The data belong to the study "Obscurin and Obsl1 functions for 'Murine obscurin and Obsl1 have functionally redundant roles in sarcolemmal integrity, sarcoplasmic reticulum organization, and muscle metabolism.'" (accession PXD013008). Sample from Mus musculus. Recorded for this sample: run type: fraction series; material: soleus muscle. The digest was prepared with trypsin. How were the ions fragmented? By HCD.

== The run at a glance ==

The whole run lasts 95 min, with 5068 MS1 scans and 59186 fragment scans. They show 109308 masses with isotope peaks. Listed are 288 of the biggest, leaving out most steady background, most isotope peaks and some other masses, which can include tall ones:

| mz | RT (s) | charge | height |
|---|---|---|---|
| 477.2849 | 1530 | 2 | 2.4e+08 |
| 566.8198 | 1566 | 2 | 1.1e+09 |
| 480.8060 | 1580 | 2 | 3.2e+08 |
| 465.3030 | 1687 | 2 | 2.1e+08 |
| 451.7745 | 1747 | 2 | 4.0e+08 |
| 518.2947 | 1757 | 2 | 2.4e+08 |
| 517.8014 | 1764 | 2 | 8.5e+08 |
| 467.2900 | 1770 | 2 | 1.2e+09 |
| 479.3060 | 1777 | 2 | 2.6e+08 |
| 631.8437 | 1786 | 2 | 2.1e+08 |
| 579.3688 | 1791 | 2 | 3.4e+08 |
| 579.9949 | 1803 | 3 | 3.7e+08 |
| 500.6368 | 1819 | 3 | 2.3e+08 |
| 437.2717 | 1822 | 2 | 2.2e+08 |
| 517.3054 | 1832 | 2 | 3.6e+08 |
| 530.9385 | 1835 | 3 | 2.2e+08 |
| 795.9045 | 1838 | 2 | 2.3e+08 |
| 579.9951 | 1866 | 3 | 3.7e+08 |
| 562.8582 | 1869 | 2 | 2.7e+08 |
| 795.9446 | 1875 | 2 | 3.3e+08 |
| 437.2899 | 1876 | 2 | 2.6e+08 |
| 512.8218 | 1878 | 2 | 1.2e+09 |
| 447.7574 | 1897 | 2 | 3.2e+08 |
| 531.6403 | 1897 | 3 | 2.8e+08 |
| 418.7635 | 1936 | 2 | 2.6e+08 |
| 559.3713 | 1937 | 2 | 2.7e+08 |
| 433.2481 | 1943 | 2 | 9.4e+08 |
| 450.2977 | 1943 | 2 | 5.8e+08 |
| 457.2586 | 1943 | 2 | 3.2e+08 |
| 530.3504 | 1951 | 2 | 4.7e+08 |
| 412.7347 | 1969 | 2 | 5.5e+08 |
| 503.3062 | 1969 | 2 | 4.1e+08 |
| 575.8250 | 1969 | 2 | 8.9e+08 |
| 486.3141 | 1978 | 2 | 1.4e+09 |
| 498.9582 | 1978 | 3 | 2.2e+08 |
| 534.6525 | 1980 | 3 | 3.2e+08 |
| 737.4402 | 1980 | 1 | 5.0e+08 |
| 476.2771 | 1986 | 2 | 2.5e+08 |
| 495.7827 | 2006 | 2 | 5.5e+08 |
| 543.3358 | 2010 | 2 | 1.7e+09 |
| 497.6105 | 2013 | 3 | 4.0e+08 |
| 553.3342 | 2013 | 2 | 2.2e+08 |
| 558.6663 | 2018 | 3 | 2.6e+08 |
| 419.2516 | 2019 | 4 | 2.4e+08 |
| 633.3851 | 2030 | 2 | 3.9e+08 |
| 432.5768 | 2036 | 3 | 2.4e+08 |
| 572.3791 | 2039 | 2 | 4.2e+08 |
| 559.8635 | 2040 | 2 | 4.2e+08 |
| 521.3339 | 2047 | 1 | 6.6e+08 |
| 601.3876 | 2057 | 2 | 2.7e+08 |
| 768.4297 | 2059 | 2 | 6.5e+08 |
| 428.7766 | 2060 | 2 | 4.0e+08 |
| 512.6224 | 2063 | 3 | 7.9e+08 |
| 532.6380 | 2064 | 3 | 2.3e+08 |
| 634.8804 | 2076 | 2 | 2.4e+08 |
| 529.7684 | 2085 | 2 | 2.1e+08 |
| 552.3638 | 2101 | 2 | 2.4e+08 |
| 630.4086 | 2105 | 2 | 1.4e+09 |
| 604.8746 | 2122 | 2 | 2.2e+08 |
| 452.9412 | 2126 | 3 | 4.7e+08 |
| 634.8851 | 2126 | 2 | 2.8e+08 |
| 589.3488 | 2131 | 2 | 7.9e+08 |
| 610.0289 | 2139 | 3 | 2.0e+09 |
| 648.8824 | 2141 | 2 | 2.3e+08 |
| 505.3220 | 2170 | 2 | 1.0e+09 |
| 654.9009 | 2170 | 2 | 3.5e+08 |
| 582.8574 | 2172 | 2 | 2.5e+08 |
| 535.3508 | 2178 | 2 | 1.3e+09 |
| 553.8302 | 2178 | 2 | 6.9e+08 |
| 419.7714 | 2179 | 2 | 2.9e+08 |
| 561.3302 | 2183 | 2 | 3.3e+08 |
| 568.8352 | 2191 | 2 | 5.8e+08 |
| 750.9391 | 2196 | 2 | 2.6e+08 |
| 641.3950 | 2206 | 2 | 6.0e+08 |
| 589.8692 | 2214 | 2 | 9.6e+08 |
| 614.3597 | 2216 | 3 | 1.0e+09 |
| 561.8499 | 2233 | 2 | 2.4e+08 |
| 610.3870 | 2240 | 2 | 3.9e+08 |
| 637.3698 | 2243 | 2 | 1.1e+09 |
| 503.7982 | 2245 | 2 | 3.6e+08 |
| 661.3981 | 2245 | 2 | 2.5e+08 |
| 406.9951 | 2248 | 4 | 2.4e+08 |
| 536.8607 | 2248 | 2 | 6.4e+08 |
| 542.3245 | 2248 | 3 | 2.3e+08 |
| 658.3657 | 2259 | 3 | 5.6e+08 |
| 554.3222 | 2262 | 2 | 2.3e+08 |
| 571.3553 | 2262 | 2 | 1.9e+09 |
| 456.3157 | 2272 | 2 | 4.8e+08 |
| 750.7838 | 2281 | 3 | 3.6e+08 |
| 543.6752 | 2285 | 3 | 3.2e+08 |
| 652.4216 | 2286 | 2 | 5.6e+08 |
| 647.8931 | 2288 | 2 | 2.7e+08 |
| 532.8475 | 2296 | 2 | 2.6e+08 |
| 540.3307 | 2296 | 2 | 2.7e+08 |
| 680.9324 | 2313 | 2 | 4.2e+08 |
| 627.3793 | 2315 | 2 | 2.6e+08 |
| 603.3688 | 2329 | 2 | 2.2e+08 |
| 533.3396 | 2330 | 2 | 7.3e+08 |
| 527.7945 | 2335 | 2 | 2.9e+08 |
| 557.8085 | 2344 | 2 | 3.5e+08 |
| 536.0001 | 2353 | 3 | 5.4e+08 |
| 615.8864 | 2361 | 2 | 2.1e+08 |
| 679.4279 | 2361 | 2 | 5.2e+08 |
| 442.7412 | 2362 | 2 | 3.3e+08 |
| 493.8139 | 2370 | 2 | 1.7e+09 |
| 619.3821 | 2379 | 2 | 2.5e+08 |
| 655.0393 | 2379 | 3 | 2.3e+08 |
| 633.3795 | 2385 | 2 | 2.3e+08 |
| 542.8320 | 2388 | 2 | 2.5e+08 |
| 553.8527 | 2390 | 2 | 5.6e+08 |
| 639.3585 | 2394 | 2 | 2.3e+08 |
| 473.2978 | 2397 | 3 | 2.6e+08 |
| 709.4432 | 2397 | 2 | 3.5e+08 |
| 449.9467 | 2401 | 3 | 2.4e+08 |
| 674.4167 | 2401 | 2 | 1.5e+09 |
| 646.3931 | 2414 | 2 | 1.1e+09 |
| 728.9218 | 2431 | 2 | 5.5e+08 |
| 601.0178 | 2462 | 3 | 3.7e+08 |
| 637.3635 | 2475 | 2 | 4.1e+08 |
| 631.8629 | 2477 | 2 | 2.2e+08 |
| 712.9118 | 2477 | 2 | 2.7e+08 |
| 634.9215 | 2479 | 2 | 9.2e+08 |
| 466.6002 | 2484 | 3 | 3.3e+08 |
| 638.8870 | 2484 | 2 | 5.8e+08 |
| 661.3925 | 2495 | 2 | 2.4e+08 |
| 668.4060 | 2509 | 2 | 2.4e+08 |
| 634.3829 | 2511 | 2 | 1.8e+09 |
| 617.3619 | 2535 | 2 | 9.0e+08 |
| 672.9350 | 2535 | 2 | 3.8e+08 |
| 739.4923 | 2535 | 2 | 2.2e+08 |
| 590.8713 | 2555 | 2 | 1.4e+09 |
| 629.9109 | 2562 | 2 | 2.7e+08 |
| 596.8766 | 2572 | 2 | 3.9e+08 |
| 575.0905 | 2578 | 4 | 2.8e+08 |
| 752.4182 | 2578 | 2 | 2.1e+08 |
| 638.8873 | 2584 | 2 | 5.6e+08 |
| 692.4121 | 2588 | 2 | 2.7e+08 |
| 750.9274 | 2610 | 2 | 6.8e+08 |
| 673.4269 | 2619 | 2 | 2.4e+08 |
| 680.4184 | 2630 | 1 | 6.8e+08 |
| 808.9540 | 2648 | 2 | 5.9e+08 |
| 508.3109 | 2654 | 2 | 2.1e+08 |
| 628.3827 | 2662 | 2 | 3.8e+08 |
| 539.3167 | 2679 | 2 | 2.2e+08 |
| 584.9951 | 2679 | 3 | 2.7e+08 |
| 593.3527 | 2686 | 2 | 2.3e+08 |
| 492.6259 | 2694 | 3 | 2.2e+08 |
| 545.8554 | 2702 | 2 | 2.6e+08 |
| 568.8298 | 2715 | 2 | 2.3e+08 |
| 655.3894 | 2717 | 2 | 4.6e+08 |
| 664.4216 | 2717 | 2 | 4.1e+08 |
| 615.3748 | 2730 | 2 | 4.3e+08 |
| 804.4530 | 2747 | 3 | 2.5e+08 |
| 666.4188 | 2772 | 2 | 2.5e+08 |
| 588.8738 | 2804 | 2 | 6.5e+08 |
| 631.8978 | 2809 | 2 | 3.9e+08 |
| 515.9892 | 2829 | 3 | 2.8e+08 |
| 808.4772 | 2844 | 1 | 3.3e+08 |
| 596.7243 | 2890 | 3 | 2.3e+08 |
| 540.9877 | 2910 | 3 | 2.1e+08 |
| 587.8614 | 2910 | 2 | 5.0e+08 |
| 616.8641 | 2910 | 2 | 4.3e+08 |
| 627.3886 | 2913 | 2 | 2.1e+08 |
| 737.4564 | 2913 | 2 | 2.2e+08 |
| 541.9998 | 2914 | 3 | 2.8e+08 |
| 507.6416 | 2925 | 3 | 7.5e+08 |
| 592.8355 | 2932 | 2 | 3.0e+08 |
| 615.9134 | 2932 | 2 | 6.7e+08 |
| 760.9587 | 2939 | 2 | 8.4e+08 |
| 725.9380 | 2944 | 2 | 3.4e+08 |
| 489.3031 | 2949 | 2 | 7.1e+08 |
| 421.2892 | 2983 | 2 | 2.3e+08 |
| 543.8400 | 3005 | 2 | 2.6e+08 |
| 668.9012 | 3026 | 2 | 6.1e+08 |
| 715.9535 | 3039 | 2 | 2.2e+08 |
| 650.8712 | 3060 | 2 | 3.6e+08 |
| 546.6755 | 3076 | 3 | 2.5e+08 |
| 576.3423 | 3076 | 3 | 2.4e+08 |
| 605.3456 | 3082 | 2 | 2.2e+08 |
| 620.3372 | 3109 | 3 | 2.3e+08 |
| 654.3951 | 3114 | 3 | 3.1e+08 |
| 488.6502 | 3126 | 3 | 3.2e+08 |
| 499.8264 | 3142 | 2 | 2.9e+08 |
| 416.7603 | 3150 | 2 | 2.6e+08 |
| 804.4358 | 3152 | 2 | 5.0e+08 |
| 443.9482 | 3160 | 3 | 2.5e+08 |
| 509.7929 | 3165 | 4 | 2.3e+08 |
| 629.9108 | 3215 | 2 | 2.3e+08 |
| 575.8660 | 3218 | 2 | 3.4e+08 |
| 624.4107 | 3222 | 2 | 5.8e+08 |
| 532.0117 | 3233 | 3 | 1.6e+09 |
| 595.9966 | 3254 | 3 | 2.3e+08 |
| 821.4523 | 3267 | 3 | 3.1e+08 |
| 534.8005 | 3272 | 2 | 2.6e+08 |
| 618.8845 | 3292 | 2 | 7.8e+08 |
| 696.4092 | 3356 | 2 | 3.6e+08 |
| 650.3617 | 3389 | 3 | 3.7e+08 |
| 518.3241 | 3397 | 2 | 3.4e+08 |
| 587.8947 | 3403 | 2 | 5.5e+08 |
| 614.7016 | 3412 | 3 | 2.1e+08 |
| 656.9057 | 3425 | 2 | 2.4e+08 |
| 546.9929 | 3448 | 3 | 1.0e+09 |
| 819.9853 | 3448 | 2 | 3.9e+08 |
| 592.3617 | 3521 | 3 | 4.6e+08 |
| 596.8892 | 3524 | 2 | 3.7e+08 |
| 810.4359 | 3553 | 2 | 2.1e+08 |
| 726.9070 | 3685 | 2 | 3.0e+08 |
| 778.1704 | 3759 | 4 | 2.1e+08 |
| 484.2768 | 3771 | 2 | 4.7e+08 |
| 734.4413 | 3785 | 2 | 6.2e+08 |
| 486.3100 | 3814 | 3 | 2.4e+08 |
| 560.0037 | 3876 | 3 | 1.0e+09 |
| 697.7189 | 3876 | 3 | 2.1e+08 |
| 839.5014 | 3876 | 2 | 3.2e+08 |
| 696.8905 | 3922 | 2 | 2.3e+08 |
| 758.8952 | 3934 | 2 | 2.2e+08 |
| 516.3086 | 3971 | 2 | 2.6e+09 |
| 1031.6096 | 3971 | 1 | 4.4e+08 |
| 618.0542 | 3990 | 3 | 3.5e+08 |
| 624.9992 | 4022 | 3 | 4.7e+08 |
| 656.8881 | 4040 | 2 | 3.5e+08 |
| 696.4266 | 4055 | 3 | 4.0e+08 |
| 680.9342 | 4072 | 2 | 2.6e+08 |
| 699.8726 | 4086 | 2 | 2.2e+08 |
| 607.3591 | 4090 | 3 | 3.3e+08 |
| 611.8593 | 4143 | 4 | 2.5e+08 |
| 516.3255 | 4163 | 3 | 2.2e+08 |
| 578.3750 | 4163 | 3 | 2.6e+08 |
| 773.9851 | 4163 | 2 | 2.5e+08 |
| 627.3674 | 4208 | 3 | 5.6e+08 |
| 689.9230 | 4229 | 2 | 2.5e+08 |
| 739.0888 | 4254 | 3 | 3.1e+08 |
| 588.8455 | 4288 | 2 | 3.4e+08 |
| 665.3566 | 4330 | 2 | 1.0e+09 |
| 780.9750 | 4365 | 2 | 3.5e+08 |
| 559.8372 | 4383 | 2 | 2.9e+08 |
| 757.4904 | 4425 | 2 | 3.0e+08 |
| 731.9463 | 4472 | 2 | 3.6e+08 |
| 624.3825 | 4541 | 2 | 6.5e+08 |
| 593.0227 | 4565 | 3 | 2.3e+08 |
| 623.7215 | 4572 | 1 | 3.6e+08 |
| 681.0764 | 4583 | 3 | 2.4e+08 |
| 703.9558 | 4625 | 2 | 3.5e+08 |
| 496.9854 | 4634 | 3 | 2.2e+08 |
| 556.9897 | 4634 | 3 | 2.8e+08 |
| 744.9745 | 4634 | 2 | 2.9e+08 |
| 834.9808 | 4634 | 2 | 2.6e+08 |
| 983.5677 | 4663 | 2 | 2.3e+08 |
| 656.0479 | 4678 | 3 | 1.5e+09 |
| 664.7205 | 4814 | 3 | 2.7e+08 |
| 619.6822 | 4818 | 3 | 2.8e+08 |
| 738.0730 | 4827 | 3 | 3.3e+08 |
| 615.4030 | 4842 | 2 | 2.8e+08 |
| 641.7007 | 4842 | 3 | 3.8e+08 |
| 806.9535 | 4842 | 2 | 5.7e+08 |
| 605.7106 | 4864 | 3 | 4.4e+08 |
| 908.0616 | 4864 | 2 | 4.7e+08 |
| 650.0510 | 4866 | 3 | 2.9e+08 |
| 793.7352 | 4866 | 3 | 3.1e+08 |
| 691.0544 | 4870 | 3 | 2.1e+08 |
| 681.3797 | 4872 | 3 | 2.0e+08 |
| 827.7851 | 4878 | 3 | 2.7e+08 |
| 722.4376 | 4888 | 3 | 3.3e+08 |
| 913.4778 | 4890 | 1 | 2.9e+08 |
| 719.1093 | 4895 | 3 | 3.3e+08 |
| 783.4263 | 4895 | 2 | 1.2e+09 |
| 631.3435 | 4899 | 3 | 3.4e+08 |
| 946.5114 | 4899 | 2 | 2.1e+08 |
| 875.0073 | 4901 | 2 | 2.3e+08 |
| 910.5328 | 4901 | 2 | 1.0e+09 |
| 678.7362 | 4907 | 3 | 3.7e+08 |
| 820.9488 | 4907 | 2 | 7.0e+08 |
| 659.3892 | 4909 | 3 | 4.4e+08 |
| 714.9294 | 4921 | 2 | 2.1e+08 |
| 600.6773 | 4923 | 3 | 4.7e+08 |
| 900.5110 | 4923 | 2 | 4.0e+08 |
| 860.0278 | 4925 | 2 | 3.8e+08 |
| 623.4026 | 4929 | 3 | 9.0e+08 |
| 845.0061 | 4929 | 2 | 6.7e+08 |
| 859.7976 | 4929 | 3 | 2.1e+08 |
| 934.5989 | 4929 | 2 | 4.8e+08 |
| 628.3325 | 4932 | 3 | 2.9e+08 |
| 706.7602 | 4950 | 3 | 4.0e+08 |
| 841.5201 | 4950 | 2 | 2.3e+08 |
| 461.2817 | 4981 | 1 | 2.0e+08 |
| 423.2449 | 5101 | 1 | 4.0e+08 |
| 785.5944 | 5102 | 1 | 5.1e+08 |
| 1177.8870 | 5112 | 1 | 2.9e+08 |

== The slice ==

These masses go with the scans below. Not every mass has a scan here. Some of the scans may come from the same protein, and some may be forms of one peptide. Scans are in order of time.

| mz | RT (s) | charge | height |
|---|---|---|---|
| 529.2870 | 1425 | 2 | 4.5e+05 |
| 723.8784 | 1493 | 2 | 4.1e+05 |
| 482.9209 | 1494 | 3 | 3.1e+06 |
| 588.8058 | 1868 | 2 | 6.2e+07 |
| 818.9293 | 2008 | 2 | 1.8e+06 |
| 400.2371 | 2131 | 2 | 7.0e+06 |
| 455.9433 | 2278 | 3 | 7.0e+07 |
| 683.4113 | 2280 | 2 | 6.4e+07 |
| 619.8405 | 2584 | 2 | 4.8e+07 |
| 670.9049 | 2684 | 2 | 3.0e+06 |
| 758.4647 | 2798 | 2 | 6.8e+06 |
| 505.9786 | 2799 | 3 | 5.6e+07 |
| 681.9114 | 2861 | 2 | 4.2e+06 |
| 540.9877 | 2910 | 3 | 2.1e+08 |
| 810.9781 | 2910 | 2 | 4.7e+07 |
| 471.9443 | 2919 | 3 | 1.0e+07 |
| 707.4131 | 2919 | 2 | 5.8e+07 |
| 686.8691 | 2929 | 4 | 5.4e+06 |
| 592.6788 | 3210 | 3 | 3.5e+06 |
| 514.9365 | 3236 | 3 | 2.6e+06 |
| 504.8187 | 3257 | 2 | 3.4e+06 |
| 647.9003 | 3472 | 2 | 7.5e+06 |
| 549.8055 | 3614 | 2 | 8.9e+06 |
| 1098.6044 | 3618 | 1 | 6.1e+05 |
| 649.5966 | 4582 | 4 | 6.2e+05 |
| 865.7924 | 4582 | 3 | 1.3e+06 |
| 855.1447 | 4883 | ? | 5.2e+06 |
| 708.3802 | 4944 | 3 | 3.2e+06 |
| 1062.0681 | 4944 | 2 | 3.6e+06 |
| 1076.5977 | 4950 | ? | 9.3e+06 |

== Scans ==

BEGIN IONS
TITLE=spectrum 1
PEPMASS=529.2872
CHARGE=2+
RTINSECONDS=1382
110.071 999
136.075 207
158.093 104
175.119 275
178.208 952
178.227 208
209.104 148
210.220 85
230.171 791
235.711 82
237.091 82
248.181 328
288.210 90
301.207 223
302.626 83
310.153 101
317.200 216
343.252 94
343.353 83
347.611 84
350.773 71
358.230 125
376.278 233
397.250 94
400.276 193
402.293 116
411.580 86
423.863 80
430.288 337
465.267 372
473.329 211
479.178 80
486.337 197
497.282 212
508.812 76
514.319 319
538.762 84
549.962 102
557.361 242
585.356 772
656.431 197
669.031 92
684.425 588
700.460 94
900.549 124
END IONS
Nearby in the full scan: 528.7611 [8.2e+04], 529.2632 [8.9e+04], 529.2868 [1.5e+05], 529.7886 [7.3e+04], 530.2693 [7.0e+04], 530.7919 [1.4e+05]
ID: (tmt)-LGNAVHAM(ox)
How sure: 98%
Peak assignments: 237.091 = y2; 343.252 = b1; 400.276 = b2; 514.319 = b3; 585.356 = b4; 684.425 = b5; 310.153 = y3-64; 557.361 = a4; 656.431 = a5; 110.071 = imm H; 230.171 = cleaved tag

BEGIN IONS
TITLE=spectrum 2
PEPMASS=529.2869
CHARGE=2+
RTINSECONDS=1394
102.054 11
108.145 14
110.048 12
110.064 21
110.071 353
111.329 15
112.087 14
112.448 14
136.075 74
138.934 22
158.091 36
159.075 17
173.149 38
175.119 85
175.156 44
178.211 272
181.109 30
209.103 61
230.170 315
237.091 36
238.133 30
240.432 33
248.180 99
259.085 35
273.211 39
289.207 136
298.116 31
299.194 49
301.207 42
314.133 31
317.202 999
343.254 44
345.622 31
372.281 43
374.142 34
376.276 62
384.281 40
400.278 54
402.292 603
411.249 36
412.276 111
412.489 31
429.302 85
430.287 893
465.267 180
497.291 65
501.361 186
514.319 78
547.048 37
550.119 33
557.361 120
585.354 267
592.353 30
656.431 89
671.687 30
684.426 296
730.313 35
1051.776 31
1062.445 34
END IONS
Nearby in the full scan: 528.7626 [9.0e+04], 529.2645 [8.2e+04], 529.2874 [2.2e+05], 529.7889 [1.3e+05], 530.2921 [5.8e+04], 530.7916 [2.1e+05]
The same precursor as scan 1 and at about the same time. Recurring here: that scan's b1, b2, b3, b4, b5 and y2.
ID: (tmt)-LGNAVHAM(ox)
How sure: 95%
Peak assignments: 237.091 = y2; 374.142 = y3; 343.254 = b1; 400.278 = b2; 514.319 = b3; 585.354 = b4; 684.426 = b5; 411.249 = b6^2+; 102.054 = y1-64; 497.291 = b3-17; 372.281 = a2; 557.361 = a4; 656.431 = a5; 110.071 = imm H; 230.170 = cleaved tag

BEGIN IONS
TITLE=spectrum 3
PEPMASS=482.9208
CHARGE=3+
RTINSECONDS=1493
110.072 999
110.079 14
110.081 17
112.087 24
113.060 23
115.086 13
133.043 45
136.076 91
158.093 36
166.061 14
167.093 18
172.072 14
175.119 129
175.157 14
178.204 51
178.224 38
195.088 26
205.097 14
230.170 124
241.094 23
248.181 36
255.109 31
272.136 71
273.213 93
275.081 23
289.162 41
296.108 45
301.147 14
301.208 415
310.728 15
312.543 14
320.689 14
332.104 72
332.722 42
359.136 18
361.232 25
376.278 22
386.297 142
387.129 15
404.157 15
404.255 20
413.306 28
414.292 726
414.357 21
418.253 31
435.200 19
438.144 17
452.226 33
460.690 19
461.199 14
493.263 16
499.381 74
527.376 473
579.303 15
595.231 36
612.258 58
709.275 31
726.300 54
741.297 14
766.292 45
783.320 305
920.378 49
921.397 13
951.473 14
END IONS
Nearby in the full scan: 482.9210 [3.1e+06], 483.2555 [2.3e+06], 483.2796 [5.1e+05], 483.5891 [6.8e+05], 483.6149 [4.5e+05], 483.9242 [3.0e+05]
ID: (tmt)-ALLHGNC(cam)YNR
How sure: 99%
Peak assignments: 175.119 = y1; 289.162 = y2; 452.226 = y3; 612.258 = y4; 726.300 = y5; 783.320 = y6; 920.378 = y7; 460.690 = y7^2+; 301.208 = b1; 414.292 = b2; 527.376 = b3; 332.722 = b4^2+; 361.232 = b5^2+; 418.253 = b6^2+; 158.093 = y1-17; 272.136 = y2-17; 435.200 = y3-17; 595.231 = y4-17; 709.275 = y5-17; 766.292 = y6-17; 273.213 = a1; 386.297 = a2; 499.381 = a3; 167.093 = HG-28 internal; 172.072 = GN internal; 195.088 = HG internal; 275.081 = NC(cam) internal; 332.104 = GNC(cam) internal; 438.144 = NC(cam)Y internal; 110.072 = imm H; 112.087 = imm R-17; 133.043 = imm C(cam); 136.076 = imm Y; 230.170 = cleaved tag

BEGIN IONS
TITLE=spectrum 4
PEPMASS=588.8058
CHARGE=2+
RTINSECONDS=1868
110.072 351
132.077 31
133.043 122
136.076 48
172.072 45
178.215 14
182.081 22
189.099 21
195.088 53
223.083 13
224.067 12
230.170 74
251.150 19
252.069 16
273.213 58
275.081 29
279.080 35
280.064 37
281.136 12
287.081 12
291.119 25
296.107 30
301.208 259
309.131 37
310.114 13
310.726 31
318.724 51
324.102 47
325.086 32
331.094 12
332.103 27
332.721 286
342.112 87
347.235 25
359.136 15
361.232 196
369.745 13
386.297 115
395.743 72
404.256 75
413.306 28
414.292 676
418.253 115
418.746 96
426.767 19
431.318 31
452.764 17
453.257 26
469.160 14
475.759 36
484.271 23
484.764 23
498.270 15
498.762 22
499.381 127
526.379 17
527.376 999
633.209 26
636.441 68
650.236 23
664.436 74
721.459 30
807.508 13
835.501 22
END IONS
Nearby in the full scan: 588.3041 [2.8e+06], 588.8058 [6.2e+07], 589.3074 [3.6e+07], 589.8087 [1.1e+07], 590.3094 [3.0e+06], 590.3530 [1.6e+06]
Against scan 3, the neutral mass is about 270.14 Da lighter. The peaks in common include scan 3's b1, b2, b3, b4^2+, b5^2+ and b6^2+. Moved by the same mass: that scan's y3 to 182.081 (y1 here), y4 to 342.112 (y2 here), y7 to 650.236 (y5 here).
ID: (tmt)-ALLHGNC(cam)Y
How sure: 99%
Peak assignments: 182.081 = y1; 342.112 = y2; 650.236 = y5; 301.208 = b1; 414.292 = b2; 527.376 = b3; 664.436 = b4; 332.721 = b4^2+; 721.459 = b5; 361.232 = b5^2+; 835.501 = b6; 418.253 = b6^2+; 498.270 = b7^2+; 324.102 = y2-18; 633.209 = y5-17; 273.213 = a1; 386.297 = a2; 499.381 = a3; 636.441 = a4; 807.508 = a6; 172.072 = GN internal; 195.088 = HG internal; 251.150 = LH internal; 275.081 = NC(cam) internal; 309.131 = HGN internal; 332.103 = GNC(cam) internal; 469.160 = HGNC(cam) internal; 110.072 = imm H; 133.043 = imm C(cam); 136.076 = imm Y; 230.170 = cleaved tag

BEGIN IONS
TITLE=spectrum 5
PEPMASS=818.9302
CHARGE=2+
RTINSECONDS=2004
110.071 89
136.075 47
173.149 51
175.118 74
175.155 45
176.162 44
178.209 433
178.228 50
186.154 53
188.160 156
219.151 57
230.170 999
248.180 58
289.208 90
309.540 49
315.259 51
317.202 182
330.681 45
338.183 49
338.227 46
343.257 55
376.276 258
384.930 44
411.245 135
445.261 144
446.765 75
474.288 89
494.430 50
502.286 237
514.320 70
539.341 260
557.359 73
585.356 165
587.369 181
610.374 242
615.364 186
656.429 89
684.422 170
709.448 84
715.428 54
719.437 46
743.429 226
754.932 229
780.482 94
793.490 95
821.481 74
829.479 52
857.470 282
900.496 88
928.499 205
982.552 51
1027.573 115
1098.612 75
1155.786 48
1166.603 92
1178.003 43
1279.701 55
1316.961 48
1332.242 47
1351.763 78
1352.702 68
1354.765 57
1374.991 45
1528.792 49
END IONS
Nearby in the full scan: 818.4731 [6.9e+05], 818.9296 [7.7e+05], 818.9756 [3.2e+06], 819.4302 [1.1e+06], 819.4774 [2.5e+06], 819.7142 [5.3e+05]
Relative to scan 1, the neutral mass is about 579.29 Da heavier. The peaks in common include scan 1's b1, b3, b4 and b5.
ID: (tmt)-LGNAVHAM(ox)IM(ox)YR
How sure: 90%
Peak assignments: 175.118 = y1; 338.183 = y2; 343.257 = b1; 514.320 = b3; 585.356 = b4; 684.422 = b5; 821.481 = b6; 411.245 = b6^2+; 446.765 = b7^2+; 315.259 = a1; 557.359 = a4; 656.429 = a5; 793.490 = a6; 110.071 = imm H; 136.075 = imm Y; 230.170 = cleaved tag
Likely co-fragmented peptide: (tmt)-SQGLQNAVAYK(tmt), charge 2, m/z 818.98; its peaks: 376.276 = y1; 445.261 = b2; 502.286 = b3; 539.341 = y2; 610.374 = y3; 615.364 = b4; 709.448 = y4; 743.429 = b5; 780.482 = y5; 857.470 = b6; 928.499 = b7; 1027.573 = b8; 1098.612 = b9

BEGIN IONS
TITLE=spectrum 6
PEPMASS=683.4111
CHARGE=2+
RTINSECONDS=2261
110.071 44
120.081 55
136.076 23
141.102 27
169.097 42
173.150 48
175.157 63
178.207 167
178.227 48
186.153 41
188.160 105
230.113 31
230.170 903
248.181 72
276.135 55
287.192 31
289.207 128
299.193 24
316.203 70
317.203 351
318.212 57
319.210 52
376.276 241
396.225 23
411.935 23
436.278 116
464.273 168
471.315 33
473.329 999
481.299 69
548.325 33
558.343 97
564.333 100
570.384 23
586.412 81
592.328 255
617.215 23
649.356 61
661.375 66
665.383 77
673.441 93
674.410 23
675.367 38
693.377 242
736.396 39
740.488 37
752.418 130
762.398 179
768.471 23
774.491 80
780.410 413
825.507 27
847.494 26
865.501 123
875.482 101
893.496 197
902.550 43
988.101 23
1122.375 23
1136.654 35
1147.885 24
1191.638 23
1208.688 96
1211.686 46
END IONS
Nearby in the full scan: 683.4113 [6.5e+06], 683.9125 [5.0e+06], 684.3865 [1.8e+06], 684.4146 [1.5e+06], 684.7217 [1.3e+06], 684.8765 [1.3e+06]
ID: (tmt)-SFQTSLPK(tmt)
How sure: 99%
Peak assignments: 376.276 = y1; 473.329 = y2; 586.412 = y3; 673.441 = y4; 774.491 = y5; 902.550 = y6; 317.203 = b1; 464.273 = b2; 592.328 = b3; 693.377 = b4; 780.410 = b5; 893.496 = b6; 675.367 = b4-18; 762.398 = b5-18; 875.482 = b6-18; 289.207 = a1; 436.278 = a2; 564.333 = a3; 665.383 = a4; 752.418 = a5; 865.501 = a6; 674.410 = precursor-18^2+; 230.113 = QT internal; 276.135 = FQ internal; 120.081 = imm F; 230.170 = cleaved tag

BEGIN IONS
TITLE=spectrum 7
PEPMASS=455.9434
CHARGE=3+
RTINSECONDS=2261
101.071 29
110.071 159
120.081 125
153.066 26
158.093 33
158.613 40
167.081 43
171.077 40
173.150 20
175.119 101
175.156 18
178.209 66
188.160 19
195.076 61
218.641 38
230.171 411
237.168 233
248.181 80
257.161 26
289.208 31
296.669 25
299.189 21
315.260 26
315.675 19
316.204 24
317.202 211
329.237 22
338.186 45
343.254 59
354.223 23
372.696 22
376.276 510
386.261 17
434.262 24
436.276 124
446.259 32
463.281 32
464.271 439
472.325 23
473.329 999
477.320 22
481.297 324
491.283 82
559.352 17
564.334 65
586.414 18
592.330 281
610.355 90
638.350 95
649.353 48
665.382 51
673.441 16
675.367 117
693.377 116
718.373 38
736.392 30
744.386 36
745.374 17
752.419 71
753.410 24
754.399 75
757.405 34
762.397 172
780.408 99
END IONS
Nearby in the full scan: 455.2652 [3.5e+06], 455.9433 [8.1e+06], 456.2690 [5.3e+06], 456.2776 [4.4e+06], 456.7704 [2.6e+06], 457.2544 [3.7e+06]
Same neutral mass as scan 6, at another charge and at about the same time. Shared peaks include scan 6's b2, b3, b4, b5, y1, y2, y3 and y4.
ID: (tmt)-SFQTSLPK(tmt)
How sure: 99%
Peak assignments: 376.276 = y1; 473.329 = y2; 237.168 = y2^2+; 586.414 = y3; 673.441 = y4; 317.202 = b1; 464.271 = b2; 592.330 = b3; 693.377 = b4; 780.408 = b5; 446.259 = b2-18; 675.367 = b4-18; 762.397 = b5-18; 289.208 = a1; 436.276 = a2; 564.334 = a3; 665.382 = a4; 752.419 = a5; 101.071 = imm Q; 120.081 = imm F; 230.171 = cleaved tag

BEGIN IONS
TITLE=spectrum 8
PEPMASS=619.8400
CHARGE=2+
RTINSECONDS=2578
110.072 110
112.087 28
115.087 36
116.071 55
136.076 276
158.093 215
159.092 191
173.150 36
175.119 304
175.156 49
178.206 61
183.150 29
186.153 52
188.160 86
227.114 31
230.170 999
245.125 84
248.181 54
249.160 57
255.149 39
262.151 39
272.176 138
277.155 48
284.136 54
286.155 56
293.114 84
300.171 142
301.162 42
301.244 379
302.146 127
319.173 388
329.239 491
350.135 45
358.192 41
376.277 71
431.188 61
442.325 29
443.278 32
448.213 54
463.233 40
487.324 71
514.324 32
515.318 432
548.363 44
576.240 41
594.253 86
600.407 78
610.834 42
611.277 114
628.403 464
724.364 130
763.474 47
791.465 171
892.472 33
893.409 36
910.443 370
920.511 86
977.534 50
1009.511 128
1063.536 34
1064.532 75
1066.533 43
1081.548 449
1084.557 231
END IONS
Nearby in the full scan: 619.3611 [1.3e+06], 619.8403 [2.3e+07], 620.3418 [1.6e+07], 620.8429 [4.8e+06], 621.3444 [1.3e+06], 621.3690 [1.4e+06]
ID: (tmt)-VWLYEGSR
How sure: 99%
Peak assignments: 175.119 = y1; 262.151 = y2; 319.173 = y3; 448.213 = y4; 611.277 = y5; 724.364 = y6; 910.443 = y7; 329.239 = b1; 515.318 = b2; 628.403 = b3; 791.465 = b4; 920.511 = b5; 977.534 = b6; 158.093 = y1-17; 245.125 = y2-17; 301.162 = y3-18; 302.146 = y3-17; 431.188 = y4-17; 594.253 = y5-17; 893.409 = y7-17; 301.244 = a1; 487.324 = a2; 600.407 = a3; 763.474 = a4; 610.834 = precursor-18^2+; 249.160 = LY-28 internal; 272.176 = WL-28 internal; 277.155 = LY internal; 293.114 = YE internal; 300.171 = WL internal; 350.135 = YEG internal; 463.233 = WLY internal; 112.087 = imm R-17; 136.076 = imm Y; 159.092 = imm W; 230.170 = cleaved tag

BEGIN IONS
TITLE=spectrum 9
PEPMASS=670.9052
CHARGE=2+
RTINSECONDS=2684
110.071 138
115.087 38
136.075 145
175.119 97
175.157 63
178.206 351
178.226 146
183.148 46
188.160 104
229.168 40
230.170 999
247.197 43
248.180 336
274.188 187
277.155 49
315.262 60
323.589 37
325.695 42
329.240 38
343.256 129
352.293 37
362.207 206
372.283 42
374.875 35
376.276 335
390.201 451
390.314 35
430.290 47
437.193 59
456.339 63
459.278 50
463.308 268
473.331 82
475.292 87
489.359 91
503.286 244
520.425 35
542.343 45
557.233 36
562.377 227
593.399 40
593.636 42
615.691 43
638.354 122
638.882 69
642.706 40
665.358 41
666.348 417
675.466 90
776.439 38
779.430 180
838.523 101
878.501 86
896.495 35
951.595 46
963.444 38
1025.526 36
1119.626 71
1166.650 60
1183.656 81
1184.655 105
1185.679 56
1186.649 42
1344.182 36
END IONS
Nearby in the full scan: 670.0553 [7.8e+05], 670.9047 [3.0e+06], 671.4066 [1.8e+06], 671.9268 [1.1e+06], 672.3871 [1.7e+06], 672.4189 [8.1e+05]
ID: (tmt)-C(cam)LYIVSK(tmt)
How sure: 99%
Peak assignments: 376.276 = y1; 463.308 = y2; 562.377 = y3; 675.466 = y4; 838.523 = y5; 390.201 = b1; 503.286 = b2; 666.348 = b3; 779.430 = b4; 878.501 = b5; 362.207 = a1; 475.292 = a2; 638.354 = a3; 277.155 = LY internal; 136.075 = imm Y; 230.170 = cleaved tag

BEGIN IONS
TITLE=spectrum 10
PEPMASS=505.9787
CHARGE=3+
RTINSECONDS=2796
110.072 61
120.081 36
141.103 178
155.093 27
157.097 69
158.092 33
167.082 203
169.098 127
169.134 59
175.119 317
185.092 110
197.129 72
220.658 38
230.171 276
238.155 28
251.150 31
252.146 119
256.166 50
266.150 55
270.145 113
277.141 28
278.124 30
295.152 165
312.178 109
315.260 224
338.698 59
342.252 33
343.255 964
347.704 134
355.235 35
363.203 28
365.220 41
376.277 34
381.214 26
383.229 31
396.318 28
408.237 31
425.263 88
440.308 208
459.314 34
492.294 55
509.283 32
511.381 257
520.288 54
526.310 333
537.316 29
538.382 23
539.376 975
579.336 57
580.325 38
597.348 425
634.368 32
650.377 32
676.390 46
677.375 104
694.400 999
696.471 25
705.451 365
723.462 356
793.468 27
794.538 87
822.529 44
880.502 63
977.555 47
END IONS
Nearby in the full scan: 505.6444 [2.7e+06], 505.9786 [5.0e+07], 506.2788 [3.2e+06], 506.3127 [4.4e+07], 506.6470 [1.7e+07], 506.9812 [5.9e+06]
ID: (tmt)-LPVPSVPATIHR
How sure: 99%
Peak assignments: 175.119 = y1; 312.178 = y2; 425.263 = y3; 526.310 = y4; 597.348 = y5; 694.400 = y6; 347.704 = y6^2+; 793.468 = y7; 880.502 = y8; 977.555 = y9; 343.255 = b1; 440.308 = b2; 539.376 = b3; 723.462 = b5; 822.529 = b6; 158.092 = y1-17; 295.152 = y2-17; 408.237 = y3-17; 509.283 = y4-17; 579.336 = y5-18; 580.325 = y5-17; 676.390 = y6-18; 677.375 = y6-17; 338.698 = y6-18^2+; 705.451 = b5-18; 315.260 = a1; 511.381 = a3; 794.538 = a6; 141.103 = PA-28 internal; 157.097 = PS-28 internal; 167.082 = PS-18 internal; 169.098 = PA internal; 169.134 = PV-28 internal; 185.092 = PS internal; 197.129 = PV internal; 251.150 = IH internal; 270.145 = PAT internal; 381.214 = PVPS internal; 383.229 = VPSV internal; 520.288 = PATIH internal; 110.072 = imm H; 230.171 = cleaved tag

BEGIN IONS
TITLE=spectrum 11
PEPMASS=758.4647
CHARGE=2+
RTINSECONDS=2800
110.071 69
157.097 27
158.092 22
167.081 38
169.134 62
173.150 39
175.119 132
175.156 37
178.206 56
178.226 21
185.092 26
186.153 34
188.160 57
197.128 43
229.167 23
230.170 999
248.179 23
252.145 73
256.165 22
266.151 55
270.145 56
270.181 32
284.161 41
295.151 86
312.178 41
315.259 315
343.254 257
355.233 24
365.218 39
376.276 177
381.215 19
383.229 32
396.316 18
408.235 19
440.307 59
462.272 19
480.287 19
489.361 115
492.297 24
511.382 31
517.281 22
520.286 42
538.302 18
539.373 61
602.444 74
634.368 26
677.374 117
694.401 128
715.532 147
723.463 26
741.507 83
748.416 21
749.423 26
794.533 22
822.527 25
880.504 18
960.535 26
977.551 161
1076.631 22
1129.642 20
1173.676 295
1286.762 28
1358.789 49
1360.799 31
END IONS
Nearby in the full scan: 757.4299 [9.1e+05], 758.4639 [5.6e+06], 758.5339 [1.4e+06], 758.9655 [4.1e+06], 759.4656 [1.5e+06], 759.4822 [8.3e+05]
The same neutral mass as scan 10, at another charge and at about the same time. Shared peaks include scan 10's b3, b5, b6, y1, y2, y6, y8 and y9.
ID: (tmt)-LPVPSVPATIHR
How sure: 99%
Peak assignments: 175.119 = y1; 312.178 = y2; 694.401 = y6; 880.504 = y8; 977.551 = y9; 1076.631 = y10; 1173.676 = y11; 343.254 = b1; 440.307 = b2; 539.373 = b3; 723.463 = b5; 822.527 = b6; 158.092 = y1-17; 295.151 = y2-17; 408.235 = y3-17; 677.374 = y6-17; 960.535 = y9-17; 315.259 = a1; 511.382 = a3; 794.533 = a6; 157.097 = PS-28 internal; 167.081 = PS-18 internal; 169.134 = PV-28 internal; 185.092 = PS internal; 197.128 = PV internal; 266.151 = VPS-18 internal; 270.145 = PAT internal; 284.161 = VPS internal; 381.215 = PVPS internal; 383.229 = VPSV internal; 520.286 = PATIH internal; 110.071 = imm H; 230.170 = cleaved tag

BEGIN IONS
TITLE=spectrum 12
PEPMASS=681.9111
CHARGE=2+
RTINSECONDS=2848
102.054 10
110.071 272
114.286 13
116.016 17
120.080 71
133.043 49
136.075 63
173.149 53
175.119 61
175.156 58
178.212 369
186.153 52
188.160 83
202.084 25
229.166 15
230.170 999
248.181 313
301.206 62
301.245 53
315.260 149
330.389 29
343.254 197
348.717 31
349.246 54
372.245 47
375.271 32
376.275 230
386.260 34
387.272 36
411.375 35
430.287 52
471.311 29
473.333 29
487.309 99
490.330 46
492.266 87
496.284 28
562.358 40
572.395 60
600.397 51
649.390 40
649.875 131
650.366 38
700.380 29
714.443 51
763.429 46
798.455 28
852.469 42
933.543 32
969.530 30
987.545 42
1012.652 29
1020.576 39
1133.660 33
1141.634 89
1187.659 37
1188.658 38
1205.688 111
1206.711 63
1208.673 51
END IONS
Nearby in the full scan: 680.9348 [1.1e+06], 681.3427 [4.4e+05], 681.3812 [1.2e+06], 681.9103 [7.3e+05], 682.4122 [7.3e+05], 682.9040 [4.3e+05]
ID: (tmt)-LSGINSWK(tmt)
How sure: 99%
Peak assignments: 376.275 = y1; 562.358 = y2; 649.390 = y3; 763.429 = y4; 933.543 = y6; 1020.576 = y7; 343.254 = b1; 430.287 = b2; 487.309 = b3; 600.397 = b4; 714.443 = b5; 987.545 = b7; 969.530 = b7-18; 315.260 = a1; 572.395 = a4; 230.170 = cleaved tag

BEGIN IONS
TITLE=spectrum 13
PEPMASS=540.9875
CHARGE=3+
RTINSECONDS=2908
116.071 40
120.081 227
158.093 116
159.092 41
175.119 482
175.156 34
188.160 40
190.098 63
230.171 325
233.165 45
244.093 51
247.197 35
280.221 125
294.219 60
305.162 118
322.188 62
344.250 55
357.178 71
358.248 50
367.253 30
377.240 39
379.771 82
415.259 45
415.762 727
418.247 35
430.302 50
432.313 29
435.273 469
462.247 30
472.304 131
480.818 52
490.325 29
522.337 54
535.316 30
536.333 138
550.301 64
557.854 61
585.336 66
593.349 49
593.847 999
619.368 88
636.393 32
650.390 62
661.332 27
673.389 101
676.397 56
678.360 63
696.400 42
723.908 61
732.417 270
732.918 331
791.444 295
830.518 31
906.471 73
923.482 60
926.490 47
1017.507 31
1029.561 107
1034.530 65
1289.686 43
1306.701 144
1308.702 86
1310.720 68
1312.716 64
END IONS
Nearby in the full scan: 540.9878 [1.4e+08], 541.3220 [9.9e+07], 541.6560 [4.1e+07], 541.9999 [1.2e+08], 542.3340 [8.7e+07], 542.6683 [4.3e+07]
ID: (tmt)-K(tmt)QDLQDLFR
How sure: 99%
Peak assignments: 175.119 = y1; 322.188 = y2; 435.273 = y3; 550.301 = y4; 678.360 = y5; 791.444 = y6; 906.471 = y7; 1034.530 = y8; 294.219 = b1^2+; 358.248 = b2^2+; 830.518 = b3; 415.762 = b3^2+; 472.304 = b4^2+; 536.333 = b5^2+; 593.847 = b6^2+; 650.390 = b7^2+; 158.093 = y1-17; 305.162 = y2-17; 418.247 = y3-17; 661.332 = y5-17; 1017.507 = y8-17; 585.336 = b6-17^2+; 535.316 = precursor-17^3+; 244.093 = QD internal; 357.178 = QDL internal; 120.081 = imm F; 230.171 = cleaved tag

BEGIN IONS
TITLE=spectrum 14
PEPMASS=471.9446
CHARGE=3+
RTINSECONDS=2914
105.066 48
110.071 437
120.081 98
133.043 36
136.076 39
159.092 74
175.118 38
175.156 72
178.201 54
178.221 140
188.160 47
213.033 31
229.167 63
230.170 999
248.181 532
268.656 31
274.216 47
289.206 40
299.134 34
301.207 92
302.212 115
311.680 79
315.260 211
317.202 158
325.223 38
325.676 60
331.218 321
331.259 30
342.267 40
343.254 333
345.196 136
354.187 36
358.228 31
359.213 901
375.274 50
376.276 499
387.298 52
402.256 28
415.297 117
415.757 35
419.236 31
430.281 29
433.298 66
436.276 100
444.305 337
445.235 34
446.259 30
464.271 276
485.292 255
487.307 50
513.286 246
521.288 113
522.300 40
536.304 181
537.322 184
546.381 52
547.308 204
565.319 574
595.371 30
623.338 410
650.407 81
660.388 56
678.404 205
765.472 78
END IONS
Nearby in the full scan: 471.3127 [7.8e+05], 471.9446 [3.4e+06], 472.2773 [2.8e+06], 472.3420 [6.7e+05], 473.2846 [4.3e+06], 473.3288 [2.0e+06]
ID: (tmt)-SFTLISC(cam)K(tmt)
How sure: 99%
Peak assignments: 376.276 = y1; 536.304 = y2; 268.656 = y2^2+; 623.338 = y3; 317.202 = b1; 464.271 = b2; 565.319 = b3; 678.404 = b4; 446.259 = b2-18; 547.308 = b3-18; 660.388 = b4-18; 289.206 = a1; 436.276 = a2; 537.322 = a3; 650.407 = a4; 120.081 = imm F; 133.043 = imm C(cam); 230.170 = cleaved tag

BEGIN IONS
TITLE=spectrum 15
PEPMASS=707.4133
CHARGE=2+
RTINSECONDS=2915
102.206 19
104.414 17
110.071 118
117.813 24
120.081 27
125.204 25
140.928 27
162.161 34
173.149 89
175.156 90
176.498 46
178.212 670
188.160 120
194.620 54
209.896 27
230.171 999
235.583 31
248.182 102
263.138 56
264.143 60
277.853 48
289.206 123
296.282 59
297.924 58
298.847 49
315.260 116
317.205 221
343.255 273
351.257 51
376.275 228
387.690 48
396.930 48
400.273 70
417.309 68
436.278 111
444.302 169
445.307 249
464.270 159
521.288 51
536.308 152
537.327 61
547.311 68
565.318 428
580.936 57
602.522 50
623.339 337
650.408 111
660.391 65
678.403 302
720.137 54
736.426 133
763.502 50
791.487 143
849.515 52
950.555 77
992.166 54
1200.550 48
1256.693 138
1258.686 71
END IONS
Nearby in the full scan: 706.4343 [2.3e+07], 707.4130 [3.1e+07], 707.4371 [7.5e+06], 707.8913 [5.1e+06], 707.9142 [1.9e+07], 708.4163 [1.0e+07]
The same neutral mass as scan 14, in a different charge state and at about the same time. Shared peaks include scan 14's b1, b2, b3, b4, y1, y2 and y3.
ID: (tmt)-SFTLISC(cam)K(tmt)
How sure: 99%
Peak assignments: 376.275 = y1; 536.308 = y2; 623.339 = y3; 736.426 = y4; 849.515 = y5; 950.555 = y6; 317.205 = b1; 464.270 = b2; 565.318 = b3; 678.403 = b4; 791.487 = b5; 547.311 = b3-18; 660.391 = b4-18; 289.206 = a1; 436.278 = a2; 537.327 = a3; 650.408 = a4; 120.081 = imm F; 230.171 = cleaved tag

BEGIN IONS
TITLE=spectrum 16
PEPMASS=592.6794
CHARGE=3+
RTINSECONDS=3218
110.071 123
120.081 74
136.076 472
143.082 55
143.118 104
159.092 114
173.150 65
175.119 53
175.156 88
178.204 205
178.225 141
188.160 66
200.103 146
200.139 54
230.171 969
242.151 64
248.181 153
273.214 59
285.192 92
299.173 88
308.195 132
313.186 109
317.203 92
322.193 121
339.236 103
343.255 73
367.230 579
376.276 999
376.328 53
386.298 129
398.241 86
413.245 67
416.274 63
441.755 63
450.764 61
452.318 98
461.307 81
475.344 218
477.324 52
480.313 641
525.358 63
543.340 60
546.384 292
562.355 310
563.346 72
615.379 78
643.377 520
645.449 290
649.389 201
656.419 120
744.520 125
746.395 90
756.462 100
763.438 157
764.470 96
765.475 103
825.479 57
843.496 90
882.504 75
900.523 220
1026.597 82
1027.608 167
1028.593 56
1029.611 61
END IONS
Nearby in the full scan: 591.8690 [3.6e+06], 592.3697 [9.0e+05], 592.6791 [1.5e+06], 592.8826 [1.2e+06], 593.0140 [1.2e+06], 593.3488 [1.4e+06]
Against scan 12, this peptide measures about 413.21 Da heavier. The peaks in common include scan 12's y1, y2, y3 and y4. Shifted by that mass: scan 12's b1 to 756.462 (b4 here), b2 to 843.496 (b5 here), b3 to 900.523 (b6 here).
ID: (tmt)-HIYLSGINSWK(tmt)
How sure: 99%
Peak assignments: 376.276 = y1; 562.355 = y2; 649.389 = y3; 763.438 = y4; 367.230 = b1; 480.313 = b2; 643.377 = b3; 322.193 = b3^2+; 756.462 = b4; 843.496 = b5; 900.523 = b6; 450.764 = b6^2+; 746.395 = y4-17; 313.186 = b3-18^2+; 825.479 = b5-18; 413.245 = b5-18^2+; 882.504 = b6-18; 441.755 = b6-18^2+; 339.236 = a1; 452.318 = a2; 615.379 = a3; 110.071 = imm H; 136.076 = imm Y; 159.092 = imm W; 230.171 = cleaved tag

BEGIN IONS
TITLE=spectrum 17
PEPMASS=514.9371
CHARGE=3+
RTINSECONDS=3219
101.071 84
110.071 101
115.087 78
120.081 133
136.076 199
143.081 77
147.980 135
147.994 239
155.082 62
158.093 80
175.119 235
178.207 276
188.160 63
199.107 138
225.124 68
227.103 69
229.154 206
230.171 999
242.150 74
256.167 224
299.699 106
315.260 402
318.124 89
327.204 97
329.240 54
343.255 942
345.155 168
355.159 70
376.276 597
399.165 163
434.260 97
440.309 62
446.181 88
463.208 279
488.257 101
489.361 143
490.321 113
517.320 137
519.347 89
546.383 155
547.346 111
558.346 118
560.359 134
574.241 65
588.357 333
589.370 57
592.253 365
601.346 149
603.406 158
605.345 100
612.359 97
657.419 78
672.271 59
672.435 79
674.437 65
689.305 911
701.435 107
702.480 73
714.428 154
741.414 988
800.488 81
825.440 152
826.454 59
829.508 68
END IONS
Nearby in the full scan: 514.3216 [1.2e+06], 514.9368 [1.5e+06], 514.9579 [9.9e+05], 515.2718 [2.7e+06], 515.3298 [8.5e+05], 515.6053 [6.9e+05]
ID: (tmt)-LPWDIPEQC(cam)R
How sure: 99%
Peak assignments: 175.119 = y1; 463.208 = y3; 592.253 = y4; 689.305 = y5; 345.155 = y5^2+; 343.255 = b1; 440.309 = b2; 741.414 = b4; 158.093 = y1-17; 318.124 = y2-17; 446.181 = y3-17; 574.241 = y4-18; 672.271 = y5-17; 315.260 = a1; 355.159 = PEQ internal; 399.165 = PWD internal; 101.071 = imm Q; 230.171 = cleaved tag

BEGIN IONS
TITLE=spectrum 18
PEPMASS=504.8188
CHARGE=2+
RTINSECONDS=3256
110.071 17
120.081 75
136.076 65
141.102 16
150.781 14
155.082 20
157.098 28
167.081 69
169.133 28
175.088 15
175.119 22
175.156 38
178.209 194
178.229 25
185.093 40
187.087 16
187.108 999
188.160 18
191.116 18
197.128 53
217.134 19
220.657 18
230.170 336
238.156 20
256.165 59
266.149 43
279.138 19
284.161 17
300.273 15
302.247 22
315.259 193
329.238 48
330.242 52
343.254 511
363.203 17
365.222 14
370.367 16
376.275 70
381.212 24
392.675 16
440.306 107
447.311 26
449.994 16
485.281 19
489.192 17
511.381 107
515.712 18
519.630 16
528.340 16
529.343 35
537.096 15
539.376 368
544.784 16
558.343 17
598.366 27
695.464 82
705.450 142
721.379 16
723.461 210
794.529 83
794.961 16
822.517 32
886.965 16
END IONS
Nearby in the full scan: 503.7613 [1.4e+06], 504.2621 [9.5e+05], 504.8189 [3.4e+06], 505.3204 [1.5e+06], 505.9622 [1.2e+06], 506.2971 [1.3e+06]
Relative to scan 10, the neutral mass is about 507.29 Da lighter. The peaks in common include scan 10's b1, b2, b3 and b5. Moved by the same mass: scan 10's y6 to 187.108 (y2 here).
ID: (tmt)-LPVPSVPA
How sure: 90%
Peak assignments: 187.108 = y2; 343.254 = b1; 440.306 = b2; 539.376 = b3; 723.461 = b5; 705.450 = b5-18; 315.259 = a1; 511.381 = a3; 695.464 = a5; 157.098 = PS-28 internal; 167.081 = PS-18 internal; 169.133 = PV-28 internal; 185.093 = PS internal; 197.128 = PV internal; 266.149 = VPS-18 internal; 284.161 = VPS internal; 381.212 = PVPS internal; 230.170 = cleaved tag

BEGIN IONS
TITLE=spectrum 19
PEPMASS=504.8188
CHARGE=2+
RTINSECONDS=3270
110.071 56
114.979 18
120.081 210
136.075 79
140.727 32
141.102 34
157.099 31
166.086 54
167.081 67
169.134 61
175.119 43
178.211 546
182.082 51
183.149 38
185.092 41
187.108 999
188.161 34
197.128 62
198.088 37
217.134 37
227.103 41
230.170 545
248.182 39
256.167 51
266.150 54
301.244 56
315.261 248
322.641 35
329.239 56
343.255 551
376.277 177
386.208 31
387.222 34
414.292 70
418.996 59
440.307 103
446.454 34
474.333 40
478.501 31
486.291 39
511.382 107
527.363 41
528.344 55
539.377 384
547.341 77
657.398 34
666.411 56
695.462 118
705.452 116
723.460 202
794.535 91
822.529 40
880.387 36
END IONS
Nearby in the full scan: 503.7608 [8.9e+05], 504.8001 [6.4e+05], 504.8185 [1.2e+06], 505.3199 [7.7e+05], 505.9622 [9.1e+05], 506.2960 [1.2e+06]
Same precursor as scan 18 and at about the same time. Shared peaks include scan 18's b1, b2, b3, b5 and y2.
ID: (tmt)-LPVPSVPA
How sure: 95%
Peak assignments: 187.108 = y2; 343.255 = b1; 440.307 = b2; 539.377 = b3; 723.460 = b5; 822.529 = b6; 705.452 = b5-18; 315.261 = a1; 511.382 = a3; 695.462 = a5; 794.535 = a6; 157.099 = PS-28 internal; 167.081 = PS-18 internal; 169.134 = PV-28 internal; 185.092 = PS internal; 197.128 = PV internal; 230.170 = cleaved tag

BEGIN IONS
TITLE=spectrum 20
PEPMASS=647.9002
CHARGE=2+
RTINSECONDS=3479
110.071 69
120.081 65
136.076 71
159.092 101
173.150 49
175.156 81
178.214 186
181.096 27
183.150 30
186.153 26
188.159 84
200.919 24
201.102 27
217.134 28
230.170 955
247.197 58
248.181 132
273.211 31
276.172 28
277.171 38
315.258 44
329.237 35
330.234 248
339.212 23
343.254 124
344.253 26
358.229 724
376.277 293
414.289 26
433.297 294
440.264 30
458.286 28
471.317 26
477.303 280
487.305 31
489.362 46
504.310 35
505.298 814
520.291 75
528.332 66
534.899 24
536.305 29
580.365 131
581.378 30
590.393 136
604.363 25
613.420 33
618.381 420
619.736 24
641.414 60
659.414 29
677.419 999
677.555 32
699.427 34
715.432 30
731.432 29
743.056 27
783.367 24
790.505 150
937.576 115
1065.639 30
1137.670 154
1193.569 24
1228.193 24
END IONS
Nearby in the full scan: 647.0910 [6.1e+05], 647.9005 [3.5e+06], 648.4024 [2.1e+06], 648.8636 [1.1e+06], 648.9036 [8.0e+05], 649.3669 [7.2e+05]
ID: (tmt)-QFLPFGK(tmt)
How sure: 99%
Peak assignments: 376.277 = y1; 433.297 = y2; 580.365 = y3; 677.419 = y4; 339.212 = y4^2+; 790.505 = y5; 937.576 = y6; 358.229 = b1; 505.298 = b2; 618.381 = b3; 715.432 = b4; 330.234 = a1; 477.303 = a2; 590.393 = a3; 120.081 = imm F; 230.170 = cleaved tag

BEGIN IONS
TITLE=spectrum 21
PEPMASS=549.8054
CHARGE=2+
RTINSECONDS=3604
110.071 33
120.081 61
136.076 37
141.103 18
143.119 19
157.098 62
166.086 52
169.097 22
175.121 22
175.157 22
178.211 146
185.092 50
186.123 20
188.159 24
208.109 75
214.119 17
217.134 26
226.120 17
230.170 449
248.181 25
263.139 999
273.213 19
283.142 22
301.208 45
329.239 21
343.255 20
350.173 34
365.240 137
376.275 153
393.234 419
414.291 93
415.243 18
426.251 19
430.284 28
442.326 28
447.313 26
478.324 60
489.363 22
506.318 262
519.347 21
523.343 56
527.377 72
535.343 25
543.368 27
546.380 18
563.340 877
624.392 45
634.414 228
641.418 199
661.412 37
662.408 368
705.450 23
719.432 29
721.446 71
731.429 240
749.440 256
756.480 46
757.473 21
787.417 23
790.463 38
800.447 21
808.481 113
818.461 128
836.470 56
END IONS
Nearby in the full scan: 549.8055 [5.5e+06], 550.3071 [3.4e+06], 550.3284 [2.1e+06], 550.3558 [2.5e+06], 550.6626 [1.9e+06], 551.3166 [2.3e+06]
ID: (tmt)-YLGVSSPF
How sure: 99%
Peak assignments: 166.086 = y1; 263.139 = y2; 350.173 = y3; 393.234 = b1; 506.318 = b2; 563.340 = b3; 662.408 = b4; 749.440 = b5; 836.470 = b6; 731.429 = b5-18; 818.461 = b6-18; 365.240 = a1; 478.324 = a2; 535.343 = a3; 634.414 = a4; 721.446 = a5; 808.481 = a6; 157.098 = GV internal; 185.092 = SP internal; 120.081 = imm F; 136.076 = imm Y; 230.170 = cleaved tag

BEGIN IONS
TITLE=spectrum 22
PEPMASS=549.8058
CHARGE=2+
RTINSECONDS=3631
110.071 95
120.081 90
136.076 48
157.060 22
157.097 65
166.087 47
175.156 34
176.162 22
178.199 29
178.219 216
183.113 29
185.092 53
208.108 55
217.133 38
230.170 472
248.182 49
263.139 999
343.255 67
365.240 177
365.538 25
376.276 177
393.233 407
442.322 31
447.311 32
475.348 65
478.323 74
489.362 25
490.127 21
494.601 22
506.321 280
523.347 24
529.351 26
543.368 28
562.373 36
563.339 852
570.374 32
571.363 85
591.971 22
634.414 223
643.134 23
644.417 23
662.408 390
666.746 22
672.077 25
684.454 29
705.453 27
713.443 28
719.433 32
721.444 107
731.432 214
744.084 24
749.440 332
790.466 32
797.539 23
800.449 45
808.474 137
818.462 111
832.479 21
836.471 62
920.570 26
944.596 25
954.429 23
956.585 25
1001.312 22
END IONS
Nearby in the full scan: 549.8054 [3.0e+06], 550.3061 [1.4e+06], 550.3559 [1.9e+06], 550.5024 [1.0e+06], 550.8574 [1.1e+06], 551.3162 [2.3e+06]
The same precursor as scan 21 and at about the same time. The peaks in common include scan 21's b1, b2, b3, b4, b5, b6, y1 and y2.
ID: (tmt)-YLGVSSPF
How sure: 99%
Peak assignments: 166.087 = y1; 263.139 = y2; 393.233 = b1; 506.321 = b2; 563.339 = b3; 662.408 = b4; 749.440 = b5; 836.471 = b6; 731.432 = b5-18; 818.462 = b6-18; 365.240 = a1; 478.323 = a2; 634.414 = a4; 721.444 = a5; 808.474 = a6; 157.097 = GV internal; 185.092 = SP internal; 120.081 = imm F; 136.076 = imm Y; 230.170 = cleaved tag

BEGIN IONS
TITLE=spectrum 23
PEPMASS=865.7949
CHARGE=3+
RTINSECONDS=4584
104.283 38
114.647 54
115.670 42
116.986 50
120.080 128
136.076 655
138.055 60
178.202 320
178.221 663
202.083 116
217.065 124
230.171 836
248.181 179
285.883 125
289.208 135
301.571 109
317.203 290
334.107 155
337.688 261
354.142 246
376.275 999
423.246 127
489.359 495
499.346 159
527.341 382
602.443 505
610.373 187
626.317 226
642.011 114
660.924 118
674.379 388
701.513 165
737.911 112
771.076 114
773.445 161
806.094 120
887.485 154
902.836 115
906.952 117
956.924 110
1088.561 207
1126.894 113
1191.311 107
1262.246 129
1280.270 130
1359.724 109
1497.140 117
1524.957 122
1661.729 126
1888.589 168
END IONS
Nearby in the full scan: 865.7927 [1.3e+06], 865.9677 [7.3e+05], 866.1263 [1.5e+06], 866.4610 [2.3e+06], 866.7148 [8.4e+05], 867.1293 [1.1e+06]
ID: (tmt)-SPLM(ox)VNSNYYAM(ox)DFVLIK(tmt)
How sure: 99%
Peak assignments: 376.275 = y1; 489.359 = y2; 602.443 = y3; 701.513 = y4; 317.203 = b1; 527.341 = b3; 674.379 = b4; 773.445 = b5; 887.485 = b6; 1088.561 = b8; 610.373 = b4-64; 289.208 = a1; 499.346 = a3; 202.083 = NS internal; 334.107 = AM(ox)D internal; 120.080 = imm F; 136.076 = imm Y; 230.171 = cleaved tag

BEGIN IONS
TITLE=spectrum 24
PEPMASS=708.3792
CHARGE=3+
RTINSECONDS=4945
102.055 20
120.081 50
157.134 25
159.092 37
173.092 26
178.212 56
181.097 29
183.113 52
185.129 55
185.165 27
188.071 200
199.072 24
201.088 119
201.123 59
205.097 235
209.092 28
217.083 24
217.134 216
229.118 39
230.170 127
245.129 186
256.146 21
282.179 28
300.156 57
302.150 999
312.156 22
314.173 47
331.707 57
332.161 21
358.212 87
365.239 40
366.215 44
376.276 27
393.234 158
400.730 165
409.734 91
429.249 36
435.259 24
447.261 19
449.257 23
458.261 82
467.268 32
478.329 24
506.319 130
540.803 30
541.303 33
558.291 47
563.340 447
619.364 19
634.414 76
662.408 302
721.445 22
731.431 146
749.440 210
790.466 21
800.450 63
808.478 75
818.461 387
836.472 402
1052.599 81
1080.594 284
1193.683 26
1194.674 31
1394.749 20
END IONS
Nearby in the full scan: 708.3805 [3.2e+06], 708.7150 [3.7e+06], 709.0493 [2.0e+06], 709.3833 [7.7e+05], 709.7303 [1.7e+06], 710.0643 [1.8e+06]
Compared with scan 22, the neutral mass is about 1024.52 Da heavier. Recurring here: that scan's b1, b2, b3, b4, b5 and b6.
ID: (tmt)-YLGVSSPFLAEVLSEPW
How sure: 99%
Peak assignments: 205.097 = y1; 302.150 = y2; 393.234 = b1; 506.319 = b2; 563.340 = b3; 662.408 = b4; 749.440 = b5; 836.472 = b6; 1080.594 = b8; 1193.683 = b9; 731.431 = b5-18; 818.461 = b6-18; 365.239 = a1; 634.414 = a4; 721.445 = a5; 808.478 = a6; 1052.599 = a8; 157.134 = LA-28 internal; 173.092 = AE-28 internal; 183.113 = LS-18 internal; 185.129 = LA internal; 199.072 = SE-18 internal; 201.088 = AE internal; 201.123 = LS internal; 217.083 = SE internal; 217.134 = PF-28 internal; 229.118 = EV internal; 245.129 = PF internal; 300.156 = AEV internal; 314.173 = LAE internal; 332.161 = SPF internal; 358.212 = PFL internal; 429.249 = PFLA internal; 558.291 = PFLAE internal; 102.055 = imm E; 120.081 = imm F; 159.092 = imm W; 230.170 = cleaved tag

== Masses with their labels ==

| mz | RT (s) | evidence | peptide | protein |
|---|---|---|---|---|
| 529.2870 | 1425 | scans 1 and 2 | (tmt)-LGNAVHAM(ox) | Cpt1b |
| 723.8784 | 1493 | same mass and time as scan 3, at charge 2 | (tmt)-ALLHGNC(cam)YNR | Cpt1b |
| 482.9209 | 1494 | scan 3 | (tmt)-ALLHGNC(cam)YNR | Cpt1b |
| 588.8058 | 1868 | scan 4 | (tmt)-ALLHGNC(cam)Y | Cpt1b |
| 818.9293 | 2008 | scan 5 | (tmt)-LGNAVHAM(ox)IM(ox)YR | Cpt1b |
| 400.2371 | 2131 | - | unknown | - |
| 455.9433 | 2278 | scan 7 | (tmt)-SFQTSLPK(tmt) | Cpt1b |
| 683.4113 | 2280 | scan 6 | (tmt)-SFQTSLPK(tmt) | Cpt1b |
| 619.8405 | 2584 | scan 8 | (tmt)-VWLYEGSR | Cpt1b |
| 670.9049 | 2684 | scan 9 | (tmt)-C(cam)LYIVSK(tmt) | Cpt1b |
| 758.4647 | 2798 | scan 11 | (tmt)-LPVPSVPATIHR | Cpt1b |
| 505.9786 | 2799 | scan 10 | (tmt)-LPVPSVPATIHR | Cpt1b |
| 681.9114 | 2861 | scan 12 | (tmt)-LSGINSWK(tmt) | Cpt1b |
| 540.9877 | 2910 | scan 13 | (tmt)-K(tmt)QDLQDLFR | Cpt1b |
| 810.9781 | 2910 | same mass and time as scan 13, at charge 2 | (tmt)-K(tmt)QDLQDLFR | Cpt1b |
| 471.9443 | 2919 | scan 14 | (tmt)-SFTLISC(cam)K(tmt) | Cpt1b |
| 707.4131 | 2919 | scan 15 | (tmt)-SFTLISC(cam)K(tmt) | Cpt1b |
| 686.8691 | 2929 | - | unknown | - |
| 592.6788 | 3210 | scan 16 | (tmt)-HIYLSGINSWK(tmt) | Cpt1b |
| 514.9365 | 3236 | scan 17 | (tmt)-LPWDIPEQC(cam)R | Cpt1b |
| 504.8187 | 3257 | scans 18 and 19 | (tmt)-LPVPSVPA | Cpt1b |
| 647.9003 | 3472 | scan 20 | (tmt)-QFLPFGK(tmt) | Cpt1b |
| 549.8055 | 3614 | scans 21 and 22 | (tmt)-YLGVSSPF | Cpt1b |
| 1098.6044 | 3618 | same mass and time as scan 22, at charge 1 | (tmt)-YLGVSSPF | Cpt1b |
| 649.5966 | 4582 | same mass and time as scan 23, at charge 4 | (tmt)-SPLM(ox)VNSNYYAM(ox)DFVLIK(tmt) | Cpt1b |
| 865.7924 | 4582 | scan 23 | (tmt)-SPLM(ox)VNSNYYAM(ox)DFVLIK(tmt) | Cpt1b |
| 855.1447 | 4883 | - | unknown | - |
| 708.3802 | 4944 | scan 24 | (tmt)-YLGVSSPFLAEVLSEPW | Cpt1b |
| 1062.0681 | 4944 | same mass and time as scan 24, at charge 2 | (tmt)-YLGVSSPFLAEVLSEPW | Cpt1b |
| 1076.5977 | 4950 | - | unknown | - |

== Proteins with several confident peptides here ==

- Scans 1, 2, 3, 4, 5, 6, 7, 8, 9, 10, 11, 12, 13, 14, 15, 16, 17, 18, 19, 20, 21, 22, 23 and 24: 18 peptides of Carnitine O-palmitoyltransferase 1, muscle isoform (Cpt1b, Q924X2). These scans cover residues 30-40, 168-187, 248-265, 274-285, 346-353, 442-451, 456-463, 518-527, 550-556, 626-634 and 659-682 of its 772 residues.